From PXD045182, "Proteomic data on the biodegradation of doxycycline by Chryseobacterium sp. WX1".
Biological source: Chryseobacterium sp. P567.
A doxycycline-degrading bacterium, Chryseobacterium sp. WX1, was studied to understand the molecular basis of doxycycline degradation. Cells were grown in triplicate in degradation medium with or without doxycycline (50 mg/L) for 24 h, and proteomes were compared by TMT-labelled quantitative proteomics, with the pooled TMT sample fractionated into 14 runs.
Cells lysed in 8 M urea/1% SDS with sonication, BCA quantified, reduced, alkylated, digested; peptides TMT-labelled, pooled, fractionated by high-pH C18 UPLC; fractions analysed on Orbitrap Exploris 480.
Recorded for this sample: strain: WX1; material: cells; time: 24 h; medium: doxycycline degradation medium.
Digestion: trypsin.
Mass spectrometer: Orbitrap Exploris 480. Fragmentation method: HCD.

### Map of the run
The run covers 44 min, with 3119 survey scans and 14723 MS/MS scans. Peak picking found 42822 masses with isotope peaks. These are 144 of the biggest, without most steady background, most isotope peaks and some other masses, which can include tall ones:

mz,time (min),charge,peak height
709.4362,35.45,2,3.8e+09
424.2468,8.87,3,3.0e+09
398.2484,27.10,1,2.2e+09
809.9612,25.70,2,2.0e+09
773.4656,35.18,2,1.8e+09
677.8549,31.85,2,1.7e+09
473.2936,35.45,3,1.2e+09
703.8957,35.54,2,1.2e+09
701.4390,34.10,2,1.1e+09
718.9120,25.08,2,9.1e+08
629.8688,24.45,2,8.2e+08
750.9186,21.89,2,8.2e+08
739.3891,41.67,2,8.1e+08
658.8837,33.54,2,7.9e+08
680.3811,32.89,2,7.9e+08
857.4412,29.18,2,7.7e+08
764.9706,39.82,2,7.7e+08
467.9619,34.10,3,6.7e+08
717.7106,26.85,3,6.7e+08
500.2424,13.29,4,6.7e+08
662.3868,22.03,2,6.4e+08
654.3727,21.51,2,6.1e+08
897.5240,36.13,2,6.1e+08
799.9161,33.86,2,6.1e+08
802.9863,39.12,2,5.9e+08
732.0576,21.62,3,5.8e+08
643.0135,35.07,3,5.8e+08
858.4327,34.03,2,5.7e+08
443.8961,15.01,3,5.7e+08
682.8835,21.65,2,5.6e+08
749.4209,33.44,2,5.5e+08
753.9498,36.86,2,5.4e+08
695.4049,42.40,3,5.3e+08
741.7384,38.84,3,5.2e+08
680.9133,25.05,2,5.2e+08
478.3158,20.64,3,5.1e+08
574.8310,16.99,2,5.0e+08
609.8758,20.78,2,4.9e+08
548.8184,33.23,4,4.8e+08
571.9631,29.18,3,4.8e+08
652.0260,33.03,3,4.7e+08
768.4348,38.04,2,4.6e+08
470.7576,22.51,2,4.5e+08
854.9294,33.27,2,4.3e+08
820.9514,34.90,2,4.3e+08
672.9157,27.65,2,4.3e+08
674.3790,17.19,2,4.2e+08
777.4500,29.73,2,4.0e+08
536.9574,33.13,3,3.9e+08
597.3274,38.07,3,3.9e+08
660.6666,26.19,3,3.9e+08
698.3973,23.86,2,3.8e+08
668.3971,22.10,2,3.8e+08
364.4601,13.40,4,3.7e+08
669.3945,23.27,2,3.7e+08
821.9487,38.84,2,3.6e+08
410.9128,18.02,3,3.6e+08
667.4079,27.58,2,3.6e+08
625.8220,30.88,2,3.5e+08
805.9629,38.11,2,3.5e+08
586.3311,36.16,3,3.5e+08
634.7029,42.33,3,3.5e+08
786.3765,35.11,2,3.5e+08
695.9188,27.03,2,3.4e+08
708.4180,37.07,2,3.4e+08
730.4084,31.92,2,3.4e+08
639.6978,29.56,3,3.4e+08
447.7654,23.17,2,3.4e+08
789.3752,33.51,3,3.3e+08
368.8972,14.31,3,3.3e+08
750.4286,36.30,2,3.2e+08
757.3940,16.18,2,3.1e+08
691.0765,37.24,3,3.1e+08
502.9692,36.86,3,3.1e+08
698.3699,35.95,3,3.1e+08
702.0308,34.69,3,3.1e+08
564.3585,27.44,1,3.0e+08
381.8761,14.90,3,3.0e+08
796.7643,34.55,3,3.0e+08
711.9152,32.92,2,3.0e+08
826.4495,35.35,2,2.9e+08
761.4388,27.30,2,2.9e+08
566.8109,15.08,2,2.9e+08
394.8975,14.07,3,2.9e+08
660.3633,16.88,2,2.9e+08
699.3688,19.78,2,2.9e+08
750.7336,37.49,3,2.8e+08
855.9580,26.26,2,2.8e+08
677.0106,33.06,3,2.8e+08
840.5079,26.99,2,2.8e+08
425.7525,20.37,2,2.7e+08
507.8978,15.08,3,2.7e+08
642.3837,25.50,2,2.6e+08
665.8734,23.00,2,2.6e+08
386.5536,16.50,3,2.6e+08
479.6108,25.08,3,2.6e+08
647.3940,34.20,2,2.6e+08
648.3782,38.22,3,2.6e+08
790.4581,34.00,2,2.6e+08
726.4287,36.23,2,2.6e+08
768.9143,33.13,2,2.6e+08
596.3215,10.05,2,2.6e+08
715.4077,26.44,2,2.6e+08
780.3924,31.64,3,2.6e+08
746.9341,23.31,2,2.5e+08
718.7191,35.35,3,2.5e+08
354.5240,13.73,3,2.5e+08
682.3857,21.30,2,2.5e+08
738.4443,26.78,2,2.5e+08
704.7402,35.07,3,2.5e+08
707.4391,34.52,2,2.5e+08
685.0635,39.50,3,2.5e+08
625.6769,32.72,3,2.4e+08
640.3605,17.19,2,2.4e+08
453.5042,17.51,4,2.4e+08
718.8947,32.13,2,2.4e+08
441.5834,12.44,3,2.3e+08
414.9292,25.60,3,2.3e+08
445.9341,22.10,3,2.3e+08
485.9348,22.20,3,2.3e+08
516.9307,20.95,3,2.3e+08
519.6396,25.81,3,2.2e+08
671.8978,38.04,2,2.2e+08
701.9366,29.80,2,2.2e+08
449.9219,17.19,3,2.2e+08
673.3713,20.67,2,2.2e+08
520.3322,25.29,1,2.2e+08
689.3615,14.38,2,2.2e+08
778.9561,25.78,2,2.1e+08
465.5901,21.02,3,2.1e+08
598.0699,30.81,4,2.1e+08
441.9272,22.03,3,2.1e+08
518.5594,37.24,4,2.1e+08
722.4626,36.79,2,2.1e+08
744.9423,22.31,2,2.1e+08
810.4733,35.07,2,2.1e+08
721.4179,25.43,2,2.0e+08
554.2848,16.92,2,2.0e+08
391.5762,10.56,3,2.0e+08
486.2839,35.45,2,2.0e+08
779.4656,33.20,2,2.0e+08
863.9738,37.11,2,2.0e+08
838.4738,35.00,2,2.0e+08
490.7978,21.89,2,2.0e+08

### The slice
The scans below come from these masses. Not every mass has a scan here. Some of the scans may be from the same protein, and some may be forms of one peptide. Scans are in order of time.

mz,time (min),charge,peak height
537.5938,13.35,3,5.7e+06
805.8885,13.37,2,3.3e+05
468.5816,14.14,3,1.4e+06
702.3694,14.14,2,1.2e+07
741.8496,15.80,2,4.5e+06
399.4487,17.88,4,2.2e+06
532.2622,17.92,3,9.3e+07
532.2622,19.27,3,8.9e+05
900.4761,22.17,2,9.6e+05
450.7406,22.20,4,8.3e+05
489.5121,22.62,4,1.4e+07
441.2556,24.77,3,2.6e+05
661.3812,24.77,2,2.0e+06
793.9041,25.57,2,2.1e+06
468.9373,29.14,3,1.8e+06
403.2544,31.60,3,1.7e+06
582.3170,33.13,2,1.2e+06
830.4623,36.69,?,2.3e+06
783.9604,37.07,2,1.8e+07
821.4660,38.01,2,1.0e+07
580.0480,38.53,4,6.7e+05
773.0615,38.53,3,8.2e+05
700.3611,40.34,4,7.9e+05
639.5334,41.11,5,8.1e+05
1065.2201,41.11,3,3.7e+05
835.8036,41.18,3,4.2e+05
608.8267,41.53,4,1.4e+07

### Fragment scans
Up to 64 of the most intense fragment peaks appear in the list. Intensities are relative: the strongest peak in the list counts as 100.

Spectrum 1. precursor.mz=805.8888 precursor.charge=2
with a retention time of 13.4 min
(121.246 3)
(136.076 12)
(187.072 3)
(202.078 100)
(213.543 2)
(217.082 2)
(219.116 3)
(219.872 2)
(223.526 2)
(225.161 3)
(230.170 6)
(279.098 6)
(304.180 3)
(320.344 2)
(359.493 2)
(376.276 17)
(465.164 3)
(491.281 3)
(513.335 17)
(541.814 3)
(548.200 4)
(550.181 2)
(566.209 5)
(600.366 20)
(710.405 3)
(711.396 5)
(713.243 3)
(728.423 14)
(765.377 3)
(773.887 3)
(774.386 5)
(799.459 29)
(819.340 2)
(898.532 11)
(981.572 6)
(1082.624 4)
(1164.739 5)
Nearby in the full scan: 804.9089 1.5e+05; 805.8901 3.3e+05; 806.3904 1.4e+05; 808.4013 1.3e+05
Rank 1: ADYDTM[Oxidation]VAQSHK[TMT6plex] (prob. 0.99)
Protein: PA2169 family four-helix-bundle protein (EU348_09860, A0A411DMF9, Chryseobacterium indologenes)
Peak annotations: 799.459 y(5); 600.366 y(3); 376.276 y(1); 513.335 y(2); 728.423 y(4); 136.076 Imm-Y; 898.532 y(6); 230.170 whole tag; 981.572 y(7)-CH4SO; 279.098 DY internal; 711.396 y(4)-NH3; 566.209 b(5); 774.386 prec-CH4SO 2+ M+1; 548.200 b(5)-H2O; 713.243 b(6); 187.072 b(2); 710.405 y(4)-H2O; 465.164 b(4); 773.887 prec-CH4SO 2+; 217.082 DT internal

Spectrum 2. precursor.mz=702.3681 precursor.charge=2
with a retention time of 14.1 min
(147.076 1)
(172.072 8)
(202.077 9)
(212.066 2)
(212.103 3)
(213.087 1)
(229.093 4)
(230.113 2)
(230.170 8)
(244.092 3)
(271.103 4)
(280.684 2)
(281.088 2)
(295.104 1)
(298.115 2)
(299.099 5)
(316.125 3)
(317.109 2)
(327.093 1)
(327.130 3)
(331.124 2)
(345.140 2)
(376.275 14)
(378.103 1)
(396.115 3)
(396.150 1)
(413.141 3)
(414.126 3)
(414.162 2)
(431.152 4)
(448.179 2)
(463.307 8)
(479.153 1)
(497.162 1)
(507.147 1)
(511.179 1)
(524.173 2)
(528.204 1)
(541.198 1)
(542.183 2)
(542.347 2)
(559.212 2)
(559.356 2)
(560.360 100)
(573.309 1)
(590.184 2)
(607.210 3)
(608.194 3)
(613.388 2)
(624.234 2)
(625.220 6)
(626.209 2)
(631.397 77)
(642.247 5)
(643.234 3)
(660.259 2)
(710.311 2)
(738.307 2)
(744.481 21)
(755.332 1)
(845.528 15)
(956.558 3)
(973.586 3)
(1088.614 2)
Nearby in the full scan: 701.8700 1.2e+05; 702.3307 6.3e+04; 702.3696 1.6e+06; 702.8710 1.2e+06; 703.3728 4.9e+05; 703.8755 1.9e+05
Rank 1: NGGSDQTIAPSK[TMT6plex] (prob. 0.99)
Protein: M42 family peptidase (EU348_21195, A0A411DT69, Chryseobacterium indologenes)
Peak annotations: 560.360 y(3); 631.397 y(4); 744.481 y(5); 845.528 y(6); 376.275 y(1); 230.170 whole tag; 463.307 y(2); 172.072 b(2); 642.247 b(7)-H2O; 299.099 b(4)-NH3; 431.152 b(5); 229.093 b(3); 316.125 b(4); 643.234 b(7)-NH3; 956.558 y(7)-NH3; 244.092 DQ internal; 413.141 b(5)-H2O; 973.586 y(7); 212.103 QT-H2O internal; 414.126 b(5)-NH3; 327.130 DQT-H2O internal; 212.066 b(3)-NH3; 317.109 GGSD internal; 1088.614 y(8); 542.347 y(3)-H2O; 660.259 b(7); 331.124 SDQ internal; 542.183 b(6)-NH3; 230.113 QT internal; 298.115 b(4)-H2O; 345.140 DQT internal; 613.388 y(4)-H2O; 559.212 b(6); 541.198 b(6)-H2O; 755.332 b(8)-H2O

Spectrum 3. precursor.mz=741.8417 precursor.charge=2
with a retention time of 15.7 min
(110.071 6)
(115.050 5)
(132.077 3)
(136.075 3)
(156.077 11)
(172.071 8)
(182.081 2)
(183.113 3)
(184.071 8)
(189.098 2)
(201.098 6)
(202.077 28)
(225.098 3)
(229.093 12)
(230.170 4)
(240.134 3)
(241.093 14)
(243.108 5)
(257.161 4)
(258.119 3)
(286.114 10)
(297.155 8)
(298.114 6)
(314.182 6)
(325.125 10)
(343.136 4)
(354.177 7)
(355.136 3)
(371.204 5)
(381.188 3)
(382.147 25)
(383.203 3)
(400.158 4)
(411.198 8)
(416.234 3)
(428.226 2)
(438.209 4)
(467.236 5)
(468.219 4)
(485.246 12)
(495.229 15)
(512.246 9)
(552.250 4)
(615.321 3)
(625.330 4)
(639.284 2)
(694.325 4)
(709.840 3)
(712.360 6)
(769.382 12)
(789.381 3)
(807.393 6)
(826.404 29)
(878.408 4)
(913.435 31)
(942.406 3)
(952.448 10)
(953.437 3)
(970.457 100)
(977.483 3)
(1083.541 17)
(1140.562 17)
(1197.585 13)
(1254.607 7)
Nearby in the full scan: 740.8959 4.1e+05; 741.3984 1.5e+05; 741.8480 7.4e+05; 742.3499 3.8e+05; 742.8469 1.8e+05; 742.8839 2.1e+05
Rank 1: [TMT6plex]-ADYDTM[Oxidation]VAQSH (prob. 0.50)
Protein: PA2169 family four-helix-bundle protein (EU348_09860, A0A411DMF9, Chryseobacterium indologenes), if the peptide is right
Peak annotations: 156.077 y(1); 110.071 Imm-H; 243.108 y(2); 878.408 b(6)-CH4SO; 230.170 whole tag; 694.325 b(4); 225.098 y(2)-H2O; 942.406 b(6); 416.234 b(2); 136.075 Imm-Y; 977.483 b(7)-CH4SO; 709.840 prec-CH4SO 2+

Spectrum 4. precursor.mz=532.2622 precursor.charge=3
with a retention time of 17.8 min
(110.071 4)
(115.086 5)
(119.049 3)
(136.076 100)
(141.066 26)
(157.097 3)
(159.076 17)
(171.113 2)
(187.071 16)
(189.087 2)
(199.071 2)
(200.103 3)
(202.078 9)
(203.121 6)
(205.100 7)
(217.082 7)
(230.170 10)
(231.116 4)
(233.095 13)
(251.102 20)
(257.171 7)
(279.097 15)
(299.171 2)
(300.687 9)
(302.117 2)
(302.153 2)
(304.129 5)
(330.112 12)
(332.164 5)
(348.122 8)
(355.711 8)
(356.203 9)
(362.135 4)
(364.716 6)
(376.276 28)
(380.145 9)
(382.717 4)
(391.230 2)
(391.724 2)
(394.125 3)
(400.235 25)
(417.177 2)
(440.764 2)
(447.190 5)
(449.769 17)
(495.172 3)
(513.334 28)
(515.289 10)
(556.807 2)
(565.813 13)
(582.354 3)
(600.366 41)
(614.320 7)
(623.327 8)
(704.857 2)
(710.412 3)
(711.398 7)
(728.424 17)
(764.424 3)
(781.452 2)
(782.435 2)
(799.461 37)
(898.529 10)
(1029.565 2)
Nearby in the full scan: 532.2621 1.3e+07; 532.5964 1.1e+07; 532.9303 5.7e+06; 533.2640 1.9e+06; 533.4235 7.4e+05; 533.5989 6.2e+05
Relative to scan 1, the neutral mass is about 16.00 Da lighter. Recurring here: that scan's b(2), y(1), y(2), y(3), y(4), y(5) and y(6).
Rank 1: ADYDTMVAQSHK[TMT6plex] (prob. 0.99)
Protein: PA2169 family four-helix-bundle protein (EU348_09860, A0A411DMF9, Chryseobacterium indologenes)
Peak annotations: 136.076 Imm-Y; 600.366 y(3); 799.461 y(5); 513.334 y(2); 376.276 y(1); 400.235 y(5) 2+; 251.102 DY-CO internal; 728.424 y(4); 159.076 a(2); 449.769 y(6) 2+; 187.071 b(2); 279.097 DY internal; 233.095 TM internal; 565.813 y(8) 2+; 330.112 DTM-H2O internal; 898.529 y(6); 515.289 y(7) 2+; 230.170 whole tag; 380.145 YDT internal; 356.203 y(4)-NH3 2+; 300.687 y(3) 2+; 348.122 DTM internal; 623.327 y(9) 2+; 355.711 y(4)-H2O 2+; 205.100 TM-CO internal; 711.398 y(4)-NH3; 257.171 y(2) 2+; 217.082 DT internal; 614.320 y(9)-H2O 2+; 203.121 MV-CO internal; 364.716 y(4) 2+; 447.190 DTMV internal; 332.164 TMV internal; 362.135 YDT-H2O internal; 231.116 MV internal; 110.071 Imm-H; 710.412 y(4)-H2O; 582.354 y(3)-H2O; 200.103 AQ internal; 394.125 DYD internal; 495.172 DYDT internal; 556.807 y(8)-H2O 2+; 704.857 y(10) 2+; 302.153 MVA internal; 199.071 DT-H2O internal; 391.230 y(5)-H2O 2+; 782.435 y(5)-NH3; 1029.565 y(7); 781.452 y(5)-H2O; 189.087 DT-CO internal; 299.171 VAQ internal; 391.724 y(5)-NH3 2+; 171.113 VA internal; 440.764 y(6)-H2O 2+

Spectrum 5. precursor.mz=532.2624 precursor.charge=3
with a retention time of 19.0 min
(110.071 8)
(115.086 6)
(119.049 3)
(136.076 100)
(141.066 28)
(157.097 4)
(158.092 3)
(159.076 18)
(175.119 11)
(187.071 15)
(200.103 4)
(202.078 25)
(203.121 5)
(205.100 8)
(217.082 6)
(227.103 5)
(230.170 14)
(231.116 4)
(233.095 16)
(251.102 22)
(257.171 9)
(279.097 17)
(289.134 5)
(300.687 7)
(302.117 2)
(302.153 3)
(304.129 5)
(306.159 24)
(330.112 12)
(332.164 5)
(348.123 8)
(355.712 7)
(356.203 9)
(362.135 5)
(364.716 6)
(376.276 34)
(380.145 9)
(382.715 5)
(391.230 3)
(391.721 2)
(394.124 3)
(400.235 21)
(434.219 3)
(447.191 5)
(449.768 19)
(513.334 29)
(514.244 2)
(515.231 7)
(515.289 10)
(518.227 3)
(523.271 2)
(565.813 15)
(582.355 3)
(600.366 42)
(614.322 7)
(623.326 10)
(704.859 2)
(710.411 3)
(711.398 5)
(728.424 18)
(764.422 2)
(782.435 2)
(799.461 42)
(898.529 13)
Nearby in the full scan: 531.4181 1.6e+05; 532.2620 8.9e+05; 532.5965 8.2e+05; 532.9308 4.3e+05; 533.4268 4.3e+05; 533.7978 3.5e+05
Same precursor as scan 4. Recurring here: scan 4's y(5), y(5) 2+, y(6), y(6) 2+, y(7) 2+, y(8) 2+, y(9) 2+ and y(10) 2+.
Rank 1: ADYDTMVAQSHK[TMT6plex] (prob. 0.99)
Protein: PA2169 family four-helix-bundle protein (EU348_09860, A0A411DMF9, Chryseobacterium indologenes)
Peak annotations: 136.076 Imm-Y; 600.366 y(3); 799.461 y(5); 376.276 y(1); 513.334 y(2); 251.102 DY-CO internal; 400.235 y(5) 2+; 449.768 y(6) 2+; 728.424 y(4); 159.076 a(2); 279.097 DY internal; 233.095 TM internal; 565.813 y(8) 2+; 187.071 b(2); 230.170 whole tag; 898.529 y(6); 330.112 DTM-H2O internal; 515.289 y(7) 2+; 623.326 y(9) 2+; 380.145 YDT internal; 356.203 y(4)-NH3 2+; 257.171 y(2) 2+; 110.071 Imm-H; 348.123 DTM internal; 205.100 TM-CO internal; 355.712 y(4)-H2O 2+; 614.322 y(9)-H2O 2+; 300.687 y(3) 2+; 217.082 DT internal; 364.716 y(4) 2+; 711.398 y(4)-NH3; 447.191 DTMV internal; 203.121 MV-CO internal; 332.164 TMV internal; 362.135 YDT-H2O internal; 231.116 MV internal; 200.103 AQ internal; 710.411 y(4)-H2O; 391.230 y(5)-H2O 2+; 582.355 y(3)-H2O; 394.124 DYD internal; 302.153 MVA internal; 704.859 y(10) 2+; 391.721 y(5)-NH3 2+; 782.435 y(5)-NH3

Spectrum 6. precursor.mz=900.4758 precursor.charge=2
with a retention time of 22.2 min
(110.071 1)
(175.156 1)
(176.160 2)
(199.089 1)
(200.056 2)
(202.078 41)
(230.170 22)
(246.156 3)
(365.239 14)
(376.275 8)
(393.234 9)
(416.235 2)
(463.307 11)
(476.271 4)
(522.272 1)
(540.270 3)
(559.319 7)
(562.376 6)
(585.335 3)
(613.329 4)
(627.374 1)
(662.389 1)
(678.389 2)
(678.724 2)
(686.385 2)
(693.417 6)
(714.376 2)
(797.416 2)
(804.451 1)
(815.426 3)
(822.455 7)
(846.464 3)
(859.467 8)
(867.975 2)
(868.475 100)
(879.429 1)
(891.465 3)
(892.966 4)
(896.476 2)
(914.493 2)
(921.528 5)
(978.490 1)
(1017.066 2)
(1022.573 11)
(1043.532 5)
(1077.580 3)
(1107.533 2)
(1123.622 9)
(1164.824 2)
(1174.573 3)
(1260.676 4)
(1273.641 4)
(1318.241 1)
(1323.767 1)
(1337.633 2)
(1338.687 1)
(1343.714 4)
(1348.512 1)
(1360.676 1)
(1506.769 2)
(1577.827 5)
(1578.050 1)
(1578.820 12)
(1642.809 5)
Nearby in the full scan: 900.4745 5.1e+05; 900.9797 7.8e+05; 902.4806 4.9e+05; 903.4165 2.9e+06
Rank 1: [TMT6plex]-YM[Oxidation]HTTVEMVSK[TMT6plex] (prob. 0.99)
Protein: M42 family peptidase (EU348_21195, A0A411DT69, Chryseobacterium indologenes)
Peak annotations: 868.475 prec-CH4SO 2+; 230.170 whole tag; 365.239 a(1); 463.307 y(2); 1022.573 y(7); 393.234 b(1); 1123.622 y(8); 376.275 y(1); 822.455 y(5); 693.417 y(4); 562.376 y(3); 921.528 y(6); 1043.532 b(7)-CH4SO; 1260.676 y(9); 1343.714 y(10)-CH4SO; 1273.641 b(9)-CH4SO; 613.329 b(3)-CH4SO; 476.271 b(2)-CH4SO; 540.270 b(2); 1174.573 b(8)-CH4SO; 891.465 prec-H2O 2+; 815.426 b(5)-CH4SO; 1107.533 b(7); 1337.633 b(9); 714.376 b(4)-CH4SO; 914.493 b(6)-CH4SO; 110.071 Imm-H; 1360.676 b(10)-CH4SO; 879.429 b(5); 804.451 y(5)-H2O; 978.490 b(6)

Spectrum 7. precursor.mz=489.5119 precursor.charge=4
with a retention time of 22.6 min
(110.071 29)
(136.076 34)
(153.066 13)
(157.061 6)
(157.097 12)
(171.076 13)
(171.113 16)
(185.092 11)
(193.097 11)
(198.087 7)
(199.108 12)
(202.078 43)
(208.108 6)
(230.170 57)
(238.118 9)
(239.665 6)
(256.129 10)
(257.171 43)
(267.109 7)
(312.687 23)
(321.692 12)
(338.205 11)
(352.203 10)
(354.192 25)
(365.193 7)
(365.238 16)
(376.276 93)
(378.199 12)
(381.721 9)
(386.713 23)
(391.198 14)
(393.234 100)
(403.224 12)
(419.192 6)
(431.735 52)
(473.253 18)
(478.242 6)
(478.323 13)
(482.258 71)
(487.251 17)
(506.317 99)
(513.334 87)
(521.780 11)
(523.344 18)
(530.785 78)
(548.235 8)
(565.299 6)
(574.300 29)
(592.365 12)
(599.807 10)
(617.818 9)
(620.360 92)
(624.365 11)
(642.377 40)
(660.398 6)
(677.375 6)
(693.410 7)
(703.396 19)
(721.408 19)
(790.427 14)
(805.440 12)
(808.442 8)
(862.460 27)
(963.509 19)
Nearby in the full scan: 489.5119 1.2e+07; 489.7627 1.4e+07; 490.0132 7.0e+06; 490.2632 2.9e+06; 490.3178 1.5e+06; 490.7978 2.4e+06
Rank 1: [TMT6plex]-YLNTSSPTGYEHK[TMT6plex] (prob. 0.99)
Protein: M42 family peptidase (EU348_21195, A0A411DT69, Chryseobacterium indologenes)
Peak annotations: 393.234 b(1); 506.317 b(2); 376.276 y(1); 620.360 b(3); 513.334 y(2); 530.785 y(7) 2+; 482.258 y(6) 2+; 230.170 whole tag; 431.735 y(5) 2+; 257.171 y(2) 2+; 642.377 y(3); 136.076 Imm-Y; 110.071 Imm-H; 574.300 y(8) 2+; 862.460 y(5); 354.192 y(7) 3+; 312.687 y(3)-H2O 2+; 703.396 b(4)-H2O; 721.408 b(4); 963.509 y(6); 473.253 y(6)-H2O 2+; 365.238 a(1); 171.113 PT-CO internal; 790.427 b(5)-H2O; 478.323 a(2); 199.108 PT internal; 403.224 y(4) 2+; 157.097 SP-CO internal; 321.692 y(3) 2+; 805.440 y(4); 592.365 a(3); 521.780 y(7)-H2O 2+; 624.365 y(3)-H2O; 185.092 SP internal; 256.129 PTG internal; 617.818 y(9) 2+; 238.118 PTG-H2O internal; 548.235 PTGYE internal; 808.442 b(5); 267.109 EH internal; 693.410 a(4); 565.299 y(8)-H2O 2+; 419.192 PTGY internal

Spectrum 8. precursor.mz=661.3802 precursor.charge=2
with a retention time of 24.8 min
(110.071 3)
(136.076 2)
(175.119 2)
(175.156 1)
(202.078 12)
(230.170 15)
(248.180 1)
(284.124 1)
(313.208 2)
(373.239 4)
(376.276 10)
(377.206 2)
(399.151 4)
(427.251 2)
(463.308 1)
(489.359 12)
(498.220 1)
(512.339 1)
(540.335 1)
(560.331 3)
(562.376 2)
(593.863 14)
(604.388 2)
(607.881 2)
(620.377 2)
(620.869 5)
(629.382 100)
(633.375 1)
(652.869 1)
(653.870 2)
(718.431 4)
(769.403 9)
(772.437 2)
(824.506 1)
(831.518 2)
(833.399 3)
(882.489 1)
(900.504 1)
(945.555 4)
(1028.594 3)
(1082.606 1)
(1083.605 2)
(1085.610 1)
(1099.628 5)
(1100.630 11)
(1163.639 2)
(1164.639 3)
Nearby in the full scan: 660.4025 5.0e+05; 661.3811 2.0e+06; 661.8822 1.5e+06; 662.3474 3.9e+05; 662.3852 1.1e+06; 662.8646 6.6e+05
Rank 1: [TMT6plex]-M[Oxidation]NLNDLK[TMT6plex] (prob. 0.90)
Protein: chorismate mutase (EU348_21155, A0A411DT62, Chryseobacterium indologenes)
Peak annotations: 629.382 prec-CH4SO 2+; 230.170 whole tag; 489.359 y(2); 376.276 y(1); 769.403 b(5)-CH4SO; 718.431 y(4); 945.555 y(6); 833.399 b(5); 427.251 b(2)-CH4SO; 604.388 y(3); 377.206 b(1); 831.518 y(5); 540.335 b(3)-CH4SO; 882.489 b(6)-CH4SO; 652.869 prec-NH3 2+

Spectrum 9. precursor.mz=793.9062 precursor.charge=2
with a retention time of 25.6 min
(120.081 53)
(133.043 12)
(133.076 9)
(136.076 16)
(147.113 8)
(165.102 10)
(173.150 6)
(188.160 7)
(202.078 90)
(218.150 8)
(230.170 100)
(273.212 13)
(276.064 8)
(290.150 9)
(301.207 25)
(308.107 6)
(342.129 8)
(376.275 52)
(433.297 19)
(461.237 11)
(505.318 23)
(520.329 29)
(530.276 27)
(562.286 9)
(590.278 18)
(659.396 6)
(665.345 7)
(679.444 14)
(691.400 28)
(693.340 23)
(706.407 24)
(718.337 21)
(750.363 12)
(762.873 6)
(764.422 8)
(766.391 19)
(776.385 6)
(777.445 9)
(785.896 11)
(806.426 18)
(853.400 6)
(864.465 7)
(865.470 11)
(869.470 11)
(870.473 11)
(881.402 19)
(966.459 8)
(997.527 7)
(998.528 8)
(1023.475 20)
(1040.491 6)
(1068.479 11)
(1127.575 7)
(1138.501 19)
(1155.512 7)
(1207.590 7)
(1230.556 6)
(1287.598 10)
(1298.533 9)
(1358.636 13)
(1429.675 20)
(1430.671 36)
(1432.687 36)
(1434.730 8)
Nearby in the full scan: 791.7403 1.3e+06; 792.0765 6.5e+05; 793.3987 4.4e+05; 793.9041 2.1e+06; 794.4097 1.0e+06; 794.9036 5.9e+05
Rank 1: [TMT6plex]-AC[Carbamidomethyl]EQYWSGK[TMT6plex] (prob. 0.99)
Protein: 5-methyltetrahydropteroyltriglutamate--homocysteine methyltransferase (metE, A0A411DT77, Chryseobacterium indologenes)
Peak annotations: 230.170 whole tag; 376.275 y(1); 520.329 y(3); 301.207 b(1); 706.407 y(4); 718.337 b(4); 881.402 b(5); 433.297 y(2); 590.278 b(3); 136.076 Imm-Y; 273.212 a(1); 133.043 Imm-C(cam); 870.473 y(5) M+1; 461.237 b(2); 869.470 y(5); 562.286 a(3); 998.528 y(6) M+1; 997.527 y(6); 853.400 a(5)

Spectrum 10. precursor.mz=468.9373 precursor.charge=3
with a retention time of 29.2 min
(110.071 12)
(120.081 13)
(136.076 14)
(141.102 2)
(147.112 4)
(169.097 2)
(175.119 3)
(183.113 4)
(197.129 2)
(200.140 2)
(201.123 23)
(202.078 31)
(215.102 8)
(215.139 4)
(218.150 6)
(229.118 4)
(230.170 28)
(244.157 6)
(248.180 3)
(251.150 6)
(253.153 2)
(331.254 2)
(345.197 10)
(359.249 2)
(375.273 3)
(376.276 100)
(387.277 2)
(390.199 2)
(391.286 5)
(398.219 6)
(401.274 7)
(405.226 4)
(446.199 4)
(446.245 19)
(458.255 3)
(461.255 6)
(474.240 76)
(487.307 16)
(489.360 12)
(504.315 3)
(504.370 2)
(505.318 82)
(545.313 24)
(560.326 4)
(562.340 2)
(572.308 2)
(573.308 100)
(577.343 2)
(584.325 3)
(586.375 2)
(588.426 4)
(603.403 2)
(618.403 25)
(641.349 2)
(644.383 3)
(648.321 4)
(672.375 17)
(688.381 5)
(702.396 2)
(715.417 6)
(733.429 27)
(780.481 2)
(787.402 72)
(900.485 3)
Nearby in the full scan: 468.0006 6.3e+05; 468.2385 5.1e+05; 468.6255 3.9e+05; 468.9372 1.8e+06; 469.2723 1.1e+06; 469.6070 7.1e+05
Rank 1: [TMT6plex]-DEVVDLEK[TMT6plex] (prob. 0.99)
Protein: 5-methyltetrahydropteroyltriglutamate--homocysteine methyltransferase (metE, A0A411DT77, Chryseobacterium indologenes)
Peak annotations: 573.308 b(3); 376.276 y(1); 505.318 y(2); 474.240 b(2); 787.402 b(5); 230.170 whole tag; 733.429 y(4); 618.403 y(3); 545.313 a(3); 201.123 EV-CO internal; 446.245 a(2); 672.375 b(4); 487.307 y(2)-H2O; 345.197 b(1); 215.102 VD internal; 715.417 y(4)-H2O; 244.157 y(2)-H2O 2+; 229.118 EV internal; 644.383 a(4); 900.485 b(6); 359.249 y(1)-NH3

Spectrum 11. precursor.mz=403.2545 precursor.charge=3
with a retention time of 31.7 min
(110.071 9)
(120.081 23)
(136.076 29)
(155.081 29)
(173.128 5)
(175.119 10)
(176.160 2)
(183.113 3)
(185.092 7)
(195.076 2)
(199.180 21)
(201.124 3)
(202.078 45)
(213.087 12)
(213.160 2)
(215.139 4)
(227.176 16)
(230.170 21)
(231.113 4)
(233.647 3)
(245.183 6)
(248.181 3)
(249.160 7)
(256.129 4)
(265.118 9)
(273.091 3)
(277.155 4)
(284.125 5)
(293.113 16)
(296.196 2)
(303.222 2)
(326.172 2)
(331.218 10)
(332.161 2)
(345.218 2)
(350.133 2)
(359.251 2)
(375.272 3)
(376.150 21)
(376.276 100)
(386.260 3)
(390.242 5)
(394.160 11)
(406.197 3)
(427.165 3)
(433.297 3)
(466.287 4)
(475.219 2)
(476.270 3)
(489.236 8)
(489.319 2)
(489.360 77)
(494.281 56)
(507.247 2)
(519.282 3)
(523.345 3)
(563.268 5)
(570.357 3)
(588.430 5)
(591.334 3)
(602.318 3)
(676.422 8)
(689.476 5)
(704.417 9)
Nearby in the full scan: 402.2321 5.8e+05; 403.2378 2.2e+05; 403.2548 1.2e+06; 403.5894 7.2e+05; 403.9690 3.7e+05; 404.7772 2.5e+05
Rank 1: LIYETVLK[TMT6plex] (prob. 0.99)
Protein: M42 family peptidase (EU348_21195, A0A411DT69, Chryseobacterium indologenes)
Peak annotations: 376.276 y(1); 489.360 y(2); 136.076 Imm-Y; 376.150 YET-H2O internal; 199.180 a(2); 230.170 whole tag; 227.176 b(2); 394.160 YET internal; 245.183 y(2) 2+; 390.242 b(3); 588.430 y(3); 689.476 y(4); 602.318 b(5)-H2O; 406.197 IYE internal; 519.282 b(4); 507.247 IYET internal; 359.251 y(1)-NH3

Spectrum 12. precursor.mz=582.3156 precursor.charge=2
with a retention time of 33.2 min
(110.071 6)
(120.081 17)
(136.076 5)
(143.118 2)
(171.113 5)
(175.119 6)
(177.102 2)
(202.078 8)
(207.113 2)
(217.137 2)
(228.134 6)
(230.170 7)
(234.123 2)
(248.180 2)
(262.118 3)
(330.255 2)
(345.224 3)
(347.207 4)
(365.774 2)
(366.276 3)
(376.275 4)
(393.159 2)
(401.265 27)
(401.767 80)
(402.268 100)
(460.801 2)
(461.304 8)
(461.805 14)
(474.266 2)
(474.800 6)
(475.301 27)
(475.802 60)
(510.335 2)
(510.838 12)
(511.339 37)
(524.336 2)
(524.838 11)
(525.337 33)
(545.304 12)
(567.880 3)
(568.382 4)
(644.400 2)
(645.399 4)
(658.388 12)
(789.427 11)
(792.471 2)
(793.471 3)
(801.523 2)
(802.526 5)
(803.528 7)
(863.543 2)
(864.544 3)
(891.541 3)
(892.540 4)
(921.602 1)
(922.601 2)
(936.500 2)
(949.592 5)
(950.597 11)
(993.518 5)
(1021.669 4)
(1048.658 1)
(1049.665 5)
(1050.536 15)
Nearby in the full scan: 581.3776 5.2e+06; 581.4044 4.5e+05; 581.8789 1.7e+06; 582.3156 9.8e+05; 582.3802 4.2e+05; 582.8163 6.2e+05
Rank 1: IGGFMIAEVAR (prob. 0.99)
Protein: M42 family peptidase (EU348_21195, A0A411DT69, Chryseobacterium indologenes)
Peak annotations: 120.081 Imm-F; 1050.536 y(10); 545.304 y(5); 658.388 y(6); 789.427 y(7); 175.119 y(1); 228.134 b(3); 993.518 y(9); 171.113 b(2); 345.224 y(3); 474.266 y(4); 143.118 a(2); 936.500 y(8)

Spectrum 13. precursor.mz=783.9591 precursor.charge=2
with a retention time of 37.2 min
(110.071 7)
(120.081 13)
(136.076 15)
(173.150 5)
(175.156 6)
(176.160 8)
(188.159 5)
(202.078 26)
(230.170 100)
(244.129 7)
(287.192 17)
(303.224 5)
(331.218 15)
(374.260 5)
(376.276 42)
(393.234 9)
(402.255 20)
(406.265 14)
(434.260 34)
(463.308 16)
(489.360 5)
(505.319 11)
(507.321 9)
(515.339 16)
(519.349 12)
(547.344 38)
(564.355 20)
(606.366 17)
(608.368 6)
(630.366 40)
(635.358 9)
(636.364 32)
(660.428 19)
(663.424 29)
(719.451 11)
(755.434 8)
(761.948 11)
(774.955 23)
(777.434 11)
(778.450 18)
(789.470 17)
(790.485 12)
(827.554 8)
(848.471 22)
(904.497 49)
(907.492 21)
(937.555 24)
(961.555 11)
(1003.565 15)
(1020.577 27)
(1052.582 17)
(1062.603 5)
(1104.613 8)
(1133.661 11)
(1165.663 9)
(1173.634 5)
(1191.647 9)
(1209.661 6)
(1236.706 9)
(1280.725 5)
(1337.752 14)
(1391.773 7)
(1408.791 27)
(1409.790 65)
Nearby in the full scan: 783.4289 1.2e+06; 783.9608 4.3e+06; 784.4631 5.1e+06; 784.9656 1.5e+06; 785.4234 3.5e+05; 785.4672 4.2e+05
Rank 1: [TMT6plex]-TAIDFALTEK[TMT6plex] (prob. 0.99)
Protein: Circularly permuted type 2 ATP-grasp protein (AOB46_13315, A0A0N0IVU4, Chryseobacterium indologenes)
Peak annotations: 230.170 whole tag; 376.276 y(1); 630.366 b(4); 937.555 y(6); 774.955 prec-H2O 2+; 848.471 b(6); 402.255 b(2); 1052.582 y(7); 606.366 y(3); 515.339 b(3); 331.218 b(1); 120.081 Imm-F; 790.485 y(5); 961.555 b(7); 505.319 y(2); 777.434 b(5); 719.451 y(4); 1165.663 y(8); 1236.706 y(9); 1191.647 b(9); 303.224 a(1); 1173.634 b(9)-H2O; 1062.603 b(8); 374.260 a(2)

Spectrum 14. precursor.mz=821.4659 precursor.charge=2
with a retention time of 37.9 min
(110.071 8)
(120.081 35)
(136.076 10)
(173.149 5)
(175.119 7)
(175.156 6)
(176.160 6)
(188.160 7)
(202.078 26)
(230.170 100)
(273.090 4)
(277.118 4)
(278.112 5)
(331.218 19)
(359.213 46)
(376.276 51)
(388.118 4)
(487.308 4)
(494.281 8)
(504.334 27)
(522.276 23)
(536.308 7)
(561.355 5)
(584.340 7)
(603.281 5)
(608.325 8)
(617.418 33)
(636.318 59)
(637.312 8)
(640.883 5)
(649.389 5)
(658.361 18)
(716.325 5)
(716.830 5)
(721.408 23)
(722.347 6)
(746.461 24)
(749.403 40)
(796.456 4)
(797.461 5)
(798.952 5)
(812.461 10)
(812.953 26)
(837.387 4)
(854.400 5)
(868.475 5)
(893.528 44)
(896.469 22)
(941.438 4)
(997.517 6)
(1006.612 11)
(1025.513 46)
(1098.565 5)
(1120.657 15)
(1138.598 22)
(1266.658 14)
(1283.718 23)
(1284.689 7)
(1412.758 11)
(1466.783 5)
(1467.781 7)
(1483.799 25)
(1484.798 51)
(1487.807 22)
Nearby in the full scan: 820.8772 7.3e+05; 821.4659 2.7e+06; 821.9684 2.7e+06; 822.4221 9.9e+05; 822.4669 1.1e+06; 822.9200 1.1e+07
Rank 1: [TMT6plex]-EYNIFELQK[TMT6plex] (prob. 0.99)
Protein: DNA polymerase III subunit delta (holA, A0A411DKW2, Chryseobacterium indologenes)
Peak annotations: 230.170 whole tag; 636.318 b(3); 376.276 y(1); 1025.513 b(6); 359.213 b(1); 893.528 y(5); 749.403 b(4); 120.081 Imm-F; 617.418 y(3); 504.334 y(2); 812.953 prec-NH3 2+; 746.461 y(4); 721.408 a(4); 1283.718 y(8); 522.276 b(2); 896.469 b(5); 1138.598 b(7); 331.218 a(1); 1120.657 y(7); 1266.658 b(8); 1006.612 y(6); 136.076 Imm-Y; 812.461 prec-H2O 2+; 494.281 a(2); 608.325 a(3); 997.517 a(6); 278.112 YN internal; 868.475 a(5); 487.308 y(2)-NH3; 277.118 FE internal

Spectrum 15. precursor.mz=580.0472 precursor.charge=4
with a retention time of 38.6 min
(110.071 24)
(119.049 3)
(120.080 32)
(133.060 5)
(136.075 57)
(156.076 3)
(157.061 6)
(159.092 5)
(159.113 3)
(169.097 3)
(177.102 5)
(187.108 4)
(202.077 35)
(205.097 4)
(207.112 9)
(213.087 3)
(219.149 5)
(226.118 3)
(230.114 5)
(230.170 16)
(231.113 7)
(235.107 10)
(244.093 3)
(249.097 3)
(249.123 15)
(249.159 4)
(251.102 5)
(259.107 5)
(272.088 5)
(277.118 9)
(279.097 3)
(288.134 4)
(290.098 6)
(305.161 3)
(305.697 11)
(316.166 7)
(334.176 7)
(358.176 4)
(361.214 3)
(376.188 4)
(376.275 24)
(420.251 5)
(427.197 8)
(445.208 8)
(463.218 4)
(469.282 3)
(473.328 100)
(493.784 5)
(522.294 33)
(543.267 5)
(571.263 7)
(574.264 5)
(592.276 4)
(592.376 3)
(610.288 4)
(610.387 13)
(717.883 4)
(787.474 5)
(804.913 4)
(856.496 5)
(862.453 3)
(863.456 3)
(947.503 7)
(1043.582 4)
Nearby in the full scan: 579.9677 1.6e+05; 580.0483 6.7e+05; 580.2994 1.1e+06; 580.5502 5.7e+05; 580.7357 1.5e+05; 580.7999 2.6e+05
Rank 1: EFVSFVSSDYLGFTQHPK[TMT6plex] (prob. 0.99)
Protein: Aminotransferase class I/II-fold pyridoxal phosphate-dependent enzyme (EU348_21135, A0A411DT26, Chryseobacterium indologenes)
Peak annotations: 473.328 y(2); 136.075 Imm-Y; 522.294 y(7) 2+; 120.080 Imm-F; 376.275 y(1); 110.071 Imm-H; 230.170 whole tag; 249.123 a(2); 610.387 y(3); 305.697 y(3) 2+; 235.107 SF internal; 207.112 SF-CO internal; 277.118 b(2); 445.208 b(4)-H2O; 334.176 FVS internal; 316.166 FVS-H2O internal; 290.098 SSD internal; 272.088 SSD-H2O internal; 420.251 y(5) 2+; 230.114 TQ internal; 177.102 GF-CO internal; 259.107 b(2)-H2O; 251.102 DY-CO internal; 493.784 y(6) 2+; 358.176 b(3)-H2O; 610.288 b(5); 187.108 VS internal; 592.276 b(5)-H2O; 804.913 y(12) 2+; 376.188 b(3); 1043.582 y(7); 205.097 GF internal; 463.218 b(4); 717.883 y(10) 2+; 592.376 y(3)-H2O; 169.097 VS-H2O internal; 159.113 VS-CO internal; 361.214 y(4)-NH3 2+; 279.097 DY internal

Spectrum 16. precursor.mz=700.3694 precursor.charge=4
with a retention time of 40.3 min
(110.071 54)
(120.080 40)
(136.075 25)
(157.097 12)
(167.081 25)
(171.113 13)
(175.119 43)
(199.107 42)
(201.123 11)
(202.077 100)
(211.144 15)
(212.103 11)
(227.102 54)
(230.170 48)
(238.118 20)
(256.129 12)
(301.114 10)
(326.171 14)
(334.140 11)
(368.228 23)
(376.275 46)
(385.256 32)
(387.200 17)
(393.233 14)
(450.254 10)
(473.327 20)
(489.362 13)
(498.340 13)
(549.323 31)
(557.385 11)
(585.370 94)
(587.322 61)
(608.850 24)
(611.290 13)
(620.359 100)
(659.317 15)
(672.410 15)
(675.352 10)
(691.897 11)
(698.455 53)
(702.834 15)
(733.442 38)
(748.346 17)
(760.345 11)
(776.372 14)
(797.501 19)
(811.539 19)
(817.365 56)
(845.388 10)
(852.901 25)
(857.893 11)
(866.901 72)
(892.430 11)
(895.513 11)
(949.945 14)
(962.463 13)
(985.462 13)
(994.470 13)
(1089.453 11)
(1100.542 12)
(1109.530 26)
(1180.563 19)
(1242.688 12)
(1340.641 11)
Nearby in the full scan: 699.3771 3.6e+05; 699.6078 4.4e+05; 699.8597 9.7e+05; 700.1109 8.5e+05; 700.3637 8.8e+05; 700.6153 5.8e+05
Rank 1: [TMT6plex]-ATGTDTDAFAHSN[Deamidated]GGVPSALISLPLR (prob. 0.98)
Protein: M42 family peptidase (EU348_21195, A0A411DT69, Chryseobacterium indologenes)
Peak annotations: 585.370 y(5); 866.901 b(16) 2+; 817.365 b(15) 2+; 110.071 Imm-H; 698.455 y(6); 230.170 whole tag; 175.119 y(1); 120.080 Imm-F; 385.256 y(3); 1109.530 b(9); 368.228 y(3)-NH3; 238.118 PSA-H2O internal; 811.539 y(7); 1180.563 b(10); 659.317 b(11) 2+; 702.834 b(12) 2+; 949.945 b(18)-H2O 2+; 962.463 b(8); 498.340 y(4); 994.470 b(19) 2+; 985.462 b(19)-H2O 2+; 256.129 PSA internal; 760.345 b(13) 2+; 857.893 b(16)-H2O 2+; 334.140 DAF internal; 675.352 b(5)

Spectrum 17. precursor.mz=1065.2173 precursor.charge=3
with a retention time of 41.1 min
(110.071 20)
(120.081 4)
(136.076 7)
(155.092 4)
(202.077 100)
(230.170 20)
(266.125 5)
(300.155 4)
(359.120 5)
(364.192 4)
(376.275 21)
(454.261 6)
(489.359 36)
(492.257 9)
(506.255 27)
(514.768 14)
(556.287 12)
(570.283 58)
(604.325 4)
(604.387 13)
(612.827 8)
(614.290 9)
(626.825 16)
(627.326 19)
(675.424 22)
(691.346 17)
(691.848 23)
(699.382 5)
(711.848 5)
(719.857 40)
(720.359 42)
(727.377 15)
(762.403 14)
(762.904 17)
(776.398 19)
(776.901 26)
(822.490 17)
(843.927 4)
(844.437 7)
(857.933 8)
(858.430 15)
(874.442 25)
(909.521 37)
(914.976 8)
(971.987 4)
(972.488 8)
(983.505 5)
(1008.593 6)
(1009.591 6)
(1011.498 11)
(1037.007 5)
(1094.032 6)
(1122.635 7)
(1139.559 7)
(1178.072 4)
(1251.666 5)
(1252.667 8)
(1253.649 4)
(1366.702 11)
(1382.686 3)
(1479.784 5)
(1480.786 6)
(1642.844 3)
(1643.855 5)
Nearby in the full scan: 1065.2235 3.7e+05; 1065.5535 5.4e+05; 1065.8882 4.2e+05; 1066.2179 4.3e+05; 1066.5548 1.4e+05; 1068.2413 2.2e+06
Rank 1: [TMT6plex]-SHC[Carbamidomethyl]IFHQIEGLYIDENVSFADLK[TMT6plex] (prob. 0.99)
Protein: Phenylalanine--tRNA ligase alpha subunit (pheS, A0A411DQ78, Chryseobacterium indologenes)
Peak annotations: 570.283 b(7) 2+; 720.359 b(10) 2+ M+1; 719.857 b(10) 2+; 909.521 y(6); 489.359 y(2); 506.255 b(6) 2+; 776.901 b(11) 2+ M+1; 874.442 b(5); 691.848 b(9) 2+ M+1; 675.424 y(4); 376.275 y(1); 110.071 Imm-H; 230.170 whole tag; 627.326 b(8) 2+ M+1; 776.398 b(11) 2+; 822.490 y(5); 691.346 b(9) 2+; 626.825 b(8) 2+; 858.430 b(12) 2+ M+1; 727.377 b(4); 604.387 y(3); 1011.498 b(6); 1366.702 y(10); 614.290 b(3); 857.933 b(12) 2+; 972.488 b(14) 2+ M+1; 1139.559 b(7); 136.076 Imm-Y; 1122.635 y(8); 1480.786 y(11) M+1; 454.261 b(2); 1009.591 y(7) M+1; 1008.593 y(7); 983.505 a(6); 699.382 a(4); 359.120 DEN internal; 1479.784 y(11); 266.125 HQ internal; 1643.855 y(12) M+1; 1251.666 y(9); 300.155 IEG internal; 971.987 b(14) 2+; 364.192 b(4) 2+; 120.081 Imm-F; 1178.072 b(18)-NH3 2+; 1642.844 y(12)

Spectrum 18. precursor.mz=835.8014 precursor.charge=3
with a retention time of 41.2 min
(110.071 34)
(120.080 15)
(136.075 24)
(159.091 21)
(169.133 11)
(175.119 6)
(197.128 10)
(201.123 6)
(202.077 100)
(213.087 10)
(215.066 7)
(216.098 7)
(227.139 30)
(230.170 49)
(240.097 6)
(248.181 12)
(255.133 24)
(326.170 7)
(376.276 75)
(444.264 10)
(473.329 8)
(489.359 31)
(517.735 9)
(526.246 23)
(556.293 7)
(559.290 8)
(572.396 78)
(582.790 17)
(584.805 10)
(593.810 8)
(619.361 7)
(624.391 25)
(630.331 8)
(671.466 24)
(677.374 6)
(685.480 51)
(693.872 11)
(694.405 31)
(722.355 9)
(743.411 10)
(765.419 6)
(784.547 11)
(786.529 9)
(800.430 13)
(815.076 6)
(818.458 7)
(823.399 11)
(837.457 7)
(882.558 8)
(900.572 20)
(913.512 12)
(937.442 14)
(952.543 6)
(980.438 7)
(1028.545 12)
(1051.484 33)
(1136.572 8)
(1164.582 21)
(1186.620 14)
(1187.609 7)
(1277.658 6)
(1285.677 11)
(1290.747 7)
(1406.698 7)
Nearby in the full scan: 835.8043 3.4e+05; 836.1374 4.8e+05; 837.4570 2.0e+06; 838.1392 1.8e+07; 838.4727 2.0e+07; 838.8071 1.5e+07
Rank 1: [TMT6plex]-GLDDLGLDTGVTC[Carbamidomethyl]SAIIPVK[TMT6plex] isolated at M+3 (prob. 0.99)
Protein: Aminotransferase class I/II-fold pyridoxal phosphate-dependent enzyme (EU348_21135, A0A411DT26, Chryseobacterium indologenes)
Peak annotations: 572.396 y(3); 376.276 y(1); 685.480 y(4); 230.170 whole tag; 1186.620 b(10); 800.430 b(6); 1028.545 b(8); 913.512 b(7); 1285.677 b(11); 743.411 b(5); 630.331 b(4)

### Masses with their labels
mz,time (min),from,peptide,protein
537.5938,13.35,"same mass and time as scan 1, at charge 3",ADYDTM[Oxidation]VAQSHK[TMT6plex],PA2169 family four-helix-bundle protein (A0A411DMF9)
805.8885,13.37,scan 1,ADYDTM[Oxidation]VAQSHK[TMT6plex],PA2169 family four-helix-bundle protein (A0A411DMF9)
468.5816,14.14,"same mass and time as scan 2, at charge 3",NGGSDQTIAPSK[TMT6plex],M42 family peptidase (A0A411DT69)
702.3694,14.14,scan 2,NGGSDQTIAPSK[TMT6plex],M42 family peptidase (A0A411DT69)
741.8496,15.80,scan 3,[TMT6plex]-ADYDTM[Oxidation]VAQSH (uncertain),"PA2169 family four-helix-bundle protein (A0A411DMF9), if the peptide is right"
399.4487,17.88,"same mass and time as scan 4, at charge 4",ADYDTMVAQSHK[TMT6plex],PA2169 family four-helix-bundle protein (A0A411DMF9)
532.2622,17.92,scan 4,ADYDTMVAQSHK[TMT6plex],PA2169 family four-helix-bundle protein (A0A411DMF9)
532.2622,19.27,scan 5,ADYDTMVAQSHK[TMT6plex],PA2169 family four-helix-bundle protein (A0A411DMF9)
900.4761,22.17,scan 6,[TMT6plex]-YM[Oxidation]HTTVEMVSK[TMT6plex],M42 family peptidase (A0A411DT69)
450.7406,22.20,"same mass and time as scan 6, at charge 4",[TMT6plex]-YM[Oxidation]HTTVEMVSK[TMT6plex],M42 family peptidase (A0A411DT69)
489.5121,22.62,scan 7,[TMT6plex]-YLNTSSPTGYEHK[TMT6plex],M42 family peptidase (A0A411DT69)
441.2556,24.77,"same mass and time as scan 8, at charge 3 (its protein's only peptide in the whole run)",[TMT6plex]-M[Oxidation]NLNDLK[TMT6plex],chorismate mutase (A0A411DT62) (rests on one peptide)
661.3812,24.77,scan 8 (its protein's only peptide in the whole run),[TMT6plex]-M[Oxidation]NLNDLK[TMT6plex],chorismate mutase (A0A411DT62) (rests on one peptide)
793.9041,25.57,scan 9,[TMT6plex]-AC[Carbamidomethyl]EQYWSGK[TMT6plex],metE
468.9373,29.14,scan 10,[TMT6plex]-DEVVDLEK[TMT6plex],metE
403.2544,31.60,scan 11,LIYETVLK[TMT6plex],M42 family peptidase (A0A411DT69)
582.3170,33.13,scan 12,IGGFMIAEVAR,M42 family peptidase (A0A411DT69)
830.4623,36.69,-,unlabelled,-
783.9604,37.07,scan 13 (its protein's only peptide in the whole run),[TMT6plex]-TAIDFALTEK[TMT6plex],Circularly permuted type 2 ATP-grasp protein (A0A0N0IVU4) (rests on one peptide)
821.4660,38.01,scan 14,[TMT6plex]-EYNIFELQK[TMT6plex],holA
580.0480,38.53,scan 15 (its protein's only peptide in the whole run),EFVSFVSSDYLGFTQHPK[TMT6plex],Aminotransferase class I/II-fold pyridoxal phosphate-dependent enzyme (A0A411DT26) (rests on one peptide)
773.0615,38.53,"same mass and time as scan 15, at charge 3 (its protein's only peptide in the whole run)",EFVSFVSSDYLGFTQHPK[TMT6plex],Aminotransferase class I/II-fold pyridoxal phosphate-dependent enzyme (A0A411DT26) (rests on one peptide)
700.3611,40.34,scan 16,[TMT6plex]-ATGTDTDAFAHSN[Deamidated]GGVPSALISLPLR,M42 family peptidase (A0A411DT69)
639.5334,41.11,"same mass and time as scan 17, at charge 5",[TMT6plex]-SHC[Carbamidomethyl]IFHQIEGLYIDENVSFADLK[TMT6plex],pheS
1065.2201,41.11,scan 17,[TMT6plex]-SHC[Carbamidomethyl]IFHQIEGLYIDENVSFADLK[TMT6plex],pheS
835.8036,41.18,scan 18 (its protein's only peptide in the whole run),[TMT6plex]-GLDDLGLDTGVTC[Carbamidomethyl]SAIIPVK[TMT6plex] isolated at M+3,Aminotransferase class I/II-fold pyridoxal phosphate-dependent enzyme (A0A411DT26) (rests on one peptide)
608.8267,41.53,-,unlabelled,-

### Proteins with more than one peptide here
- Scans 2, 6, 7, 11, 12 and 16: 6 peptides of M42 family peptidase (EU348_21195, A0A411DT69, Chryseobacterium indologenes). These scans cover residues 14-26, 89-100, 182-192, 295-331 and 340-347 of its 357 residues.
- Scans 9 and 10: 2 peptides of 5-methyltetrahydropteroyltriglutamate--homocysteine methyltransferase (metE, A0A411DT77, Chryseobacterium indologenes). These scans cover residues 20-28 and 594-601 of its 767 residues.
- Scans 15 and 18: 2 peptides of Aminotransferase class I/II-fold pyridoxal phosphate-dependent enzyme (EU348_21135, A0A411DT26, Chryseobacterium indologenes). These scans cover residues 65-82 and 331-350 of its 418 residues.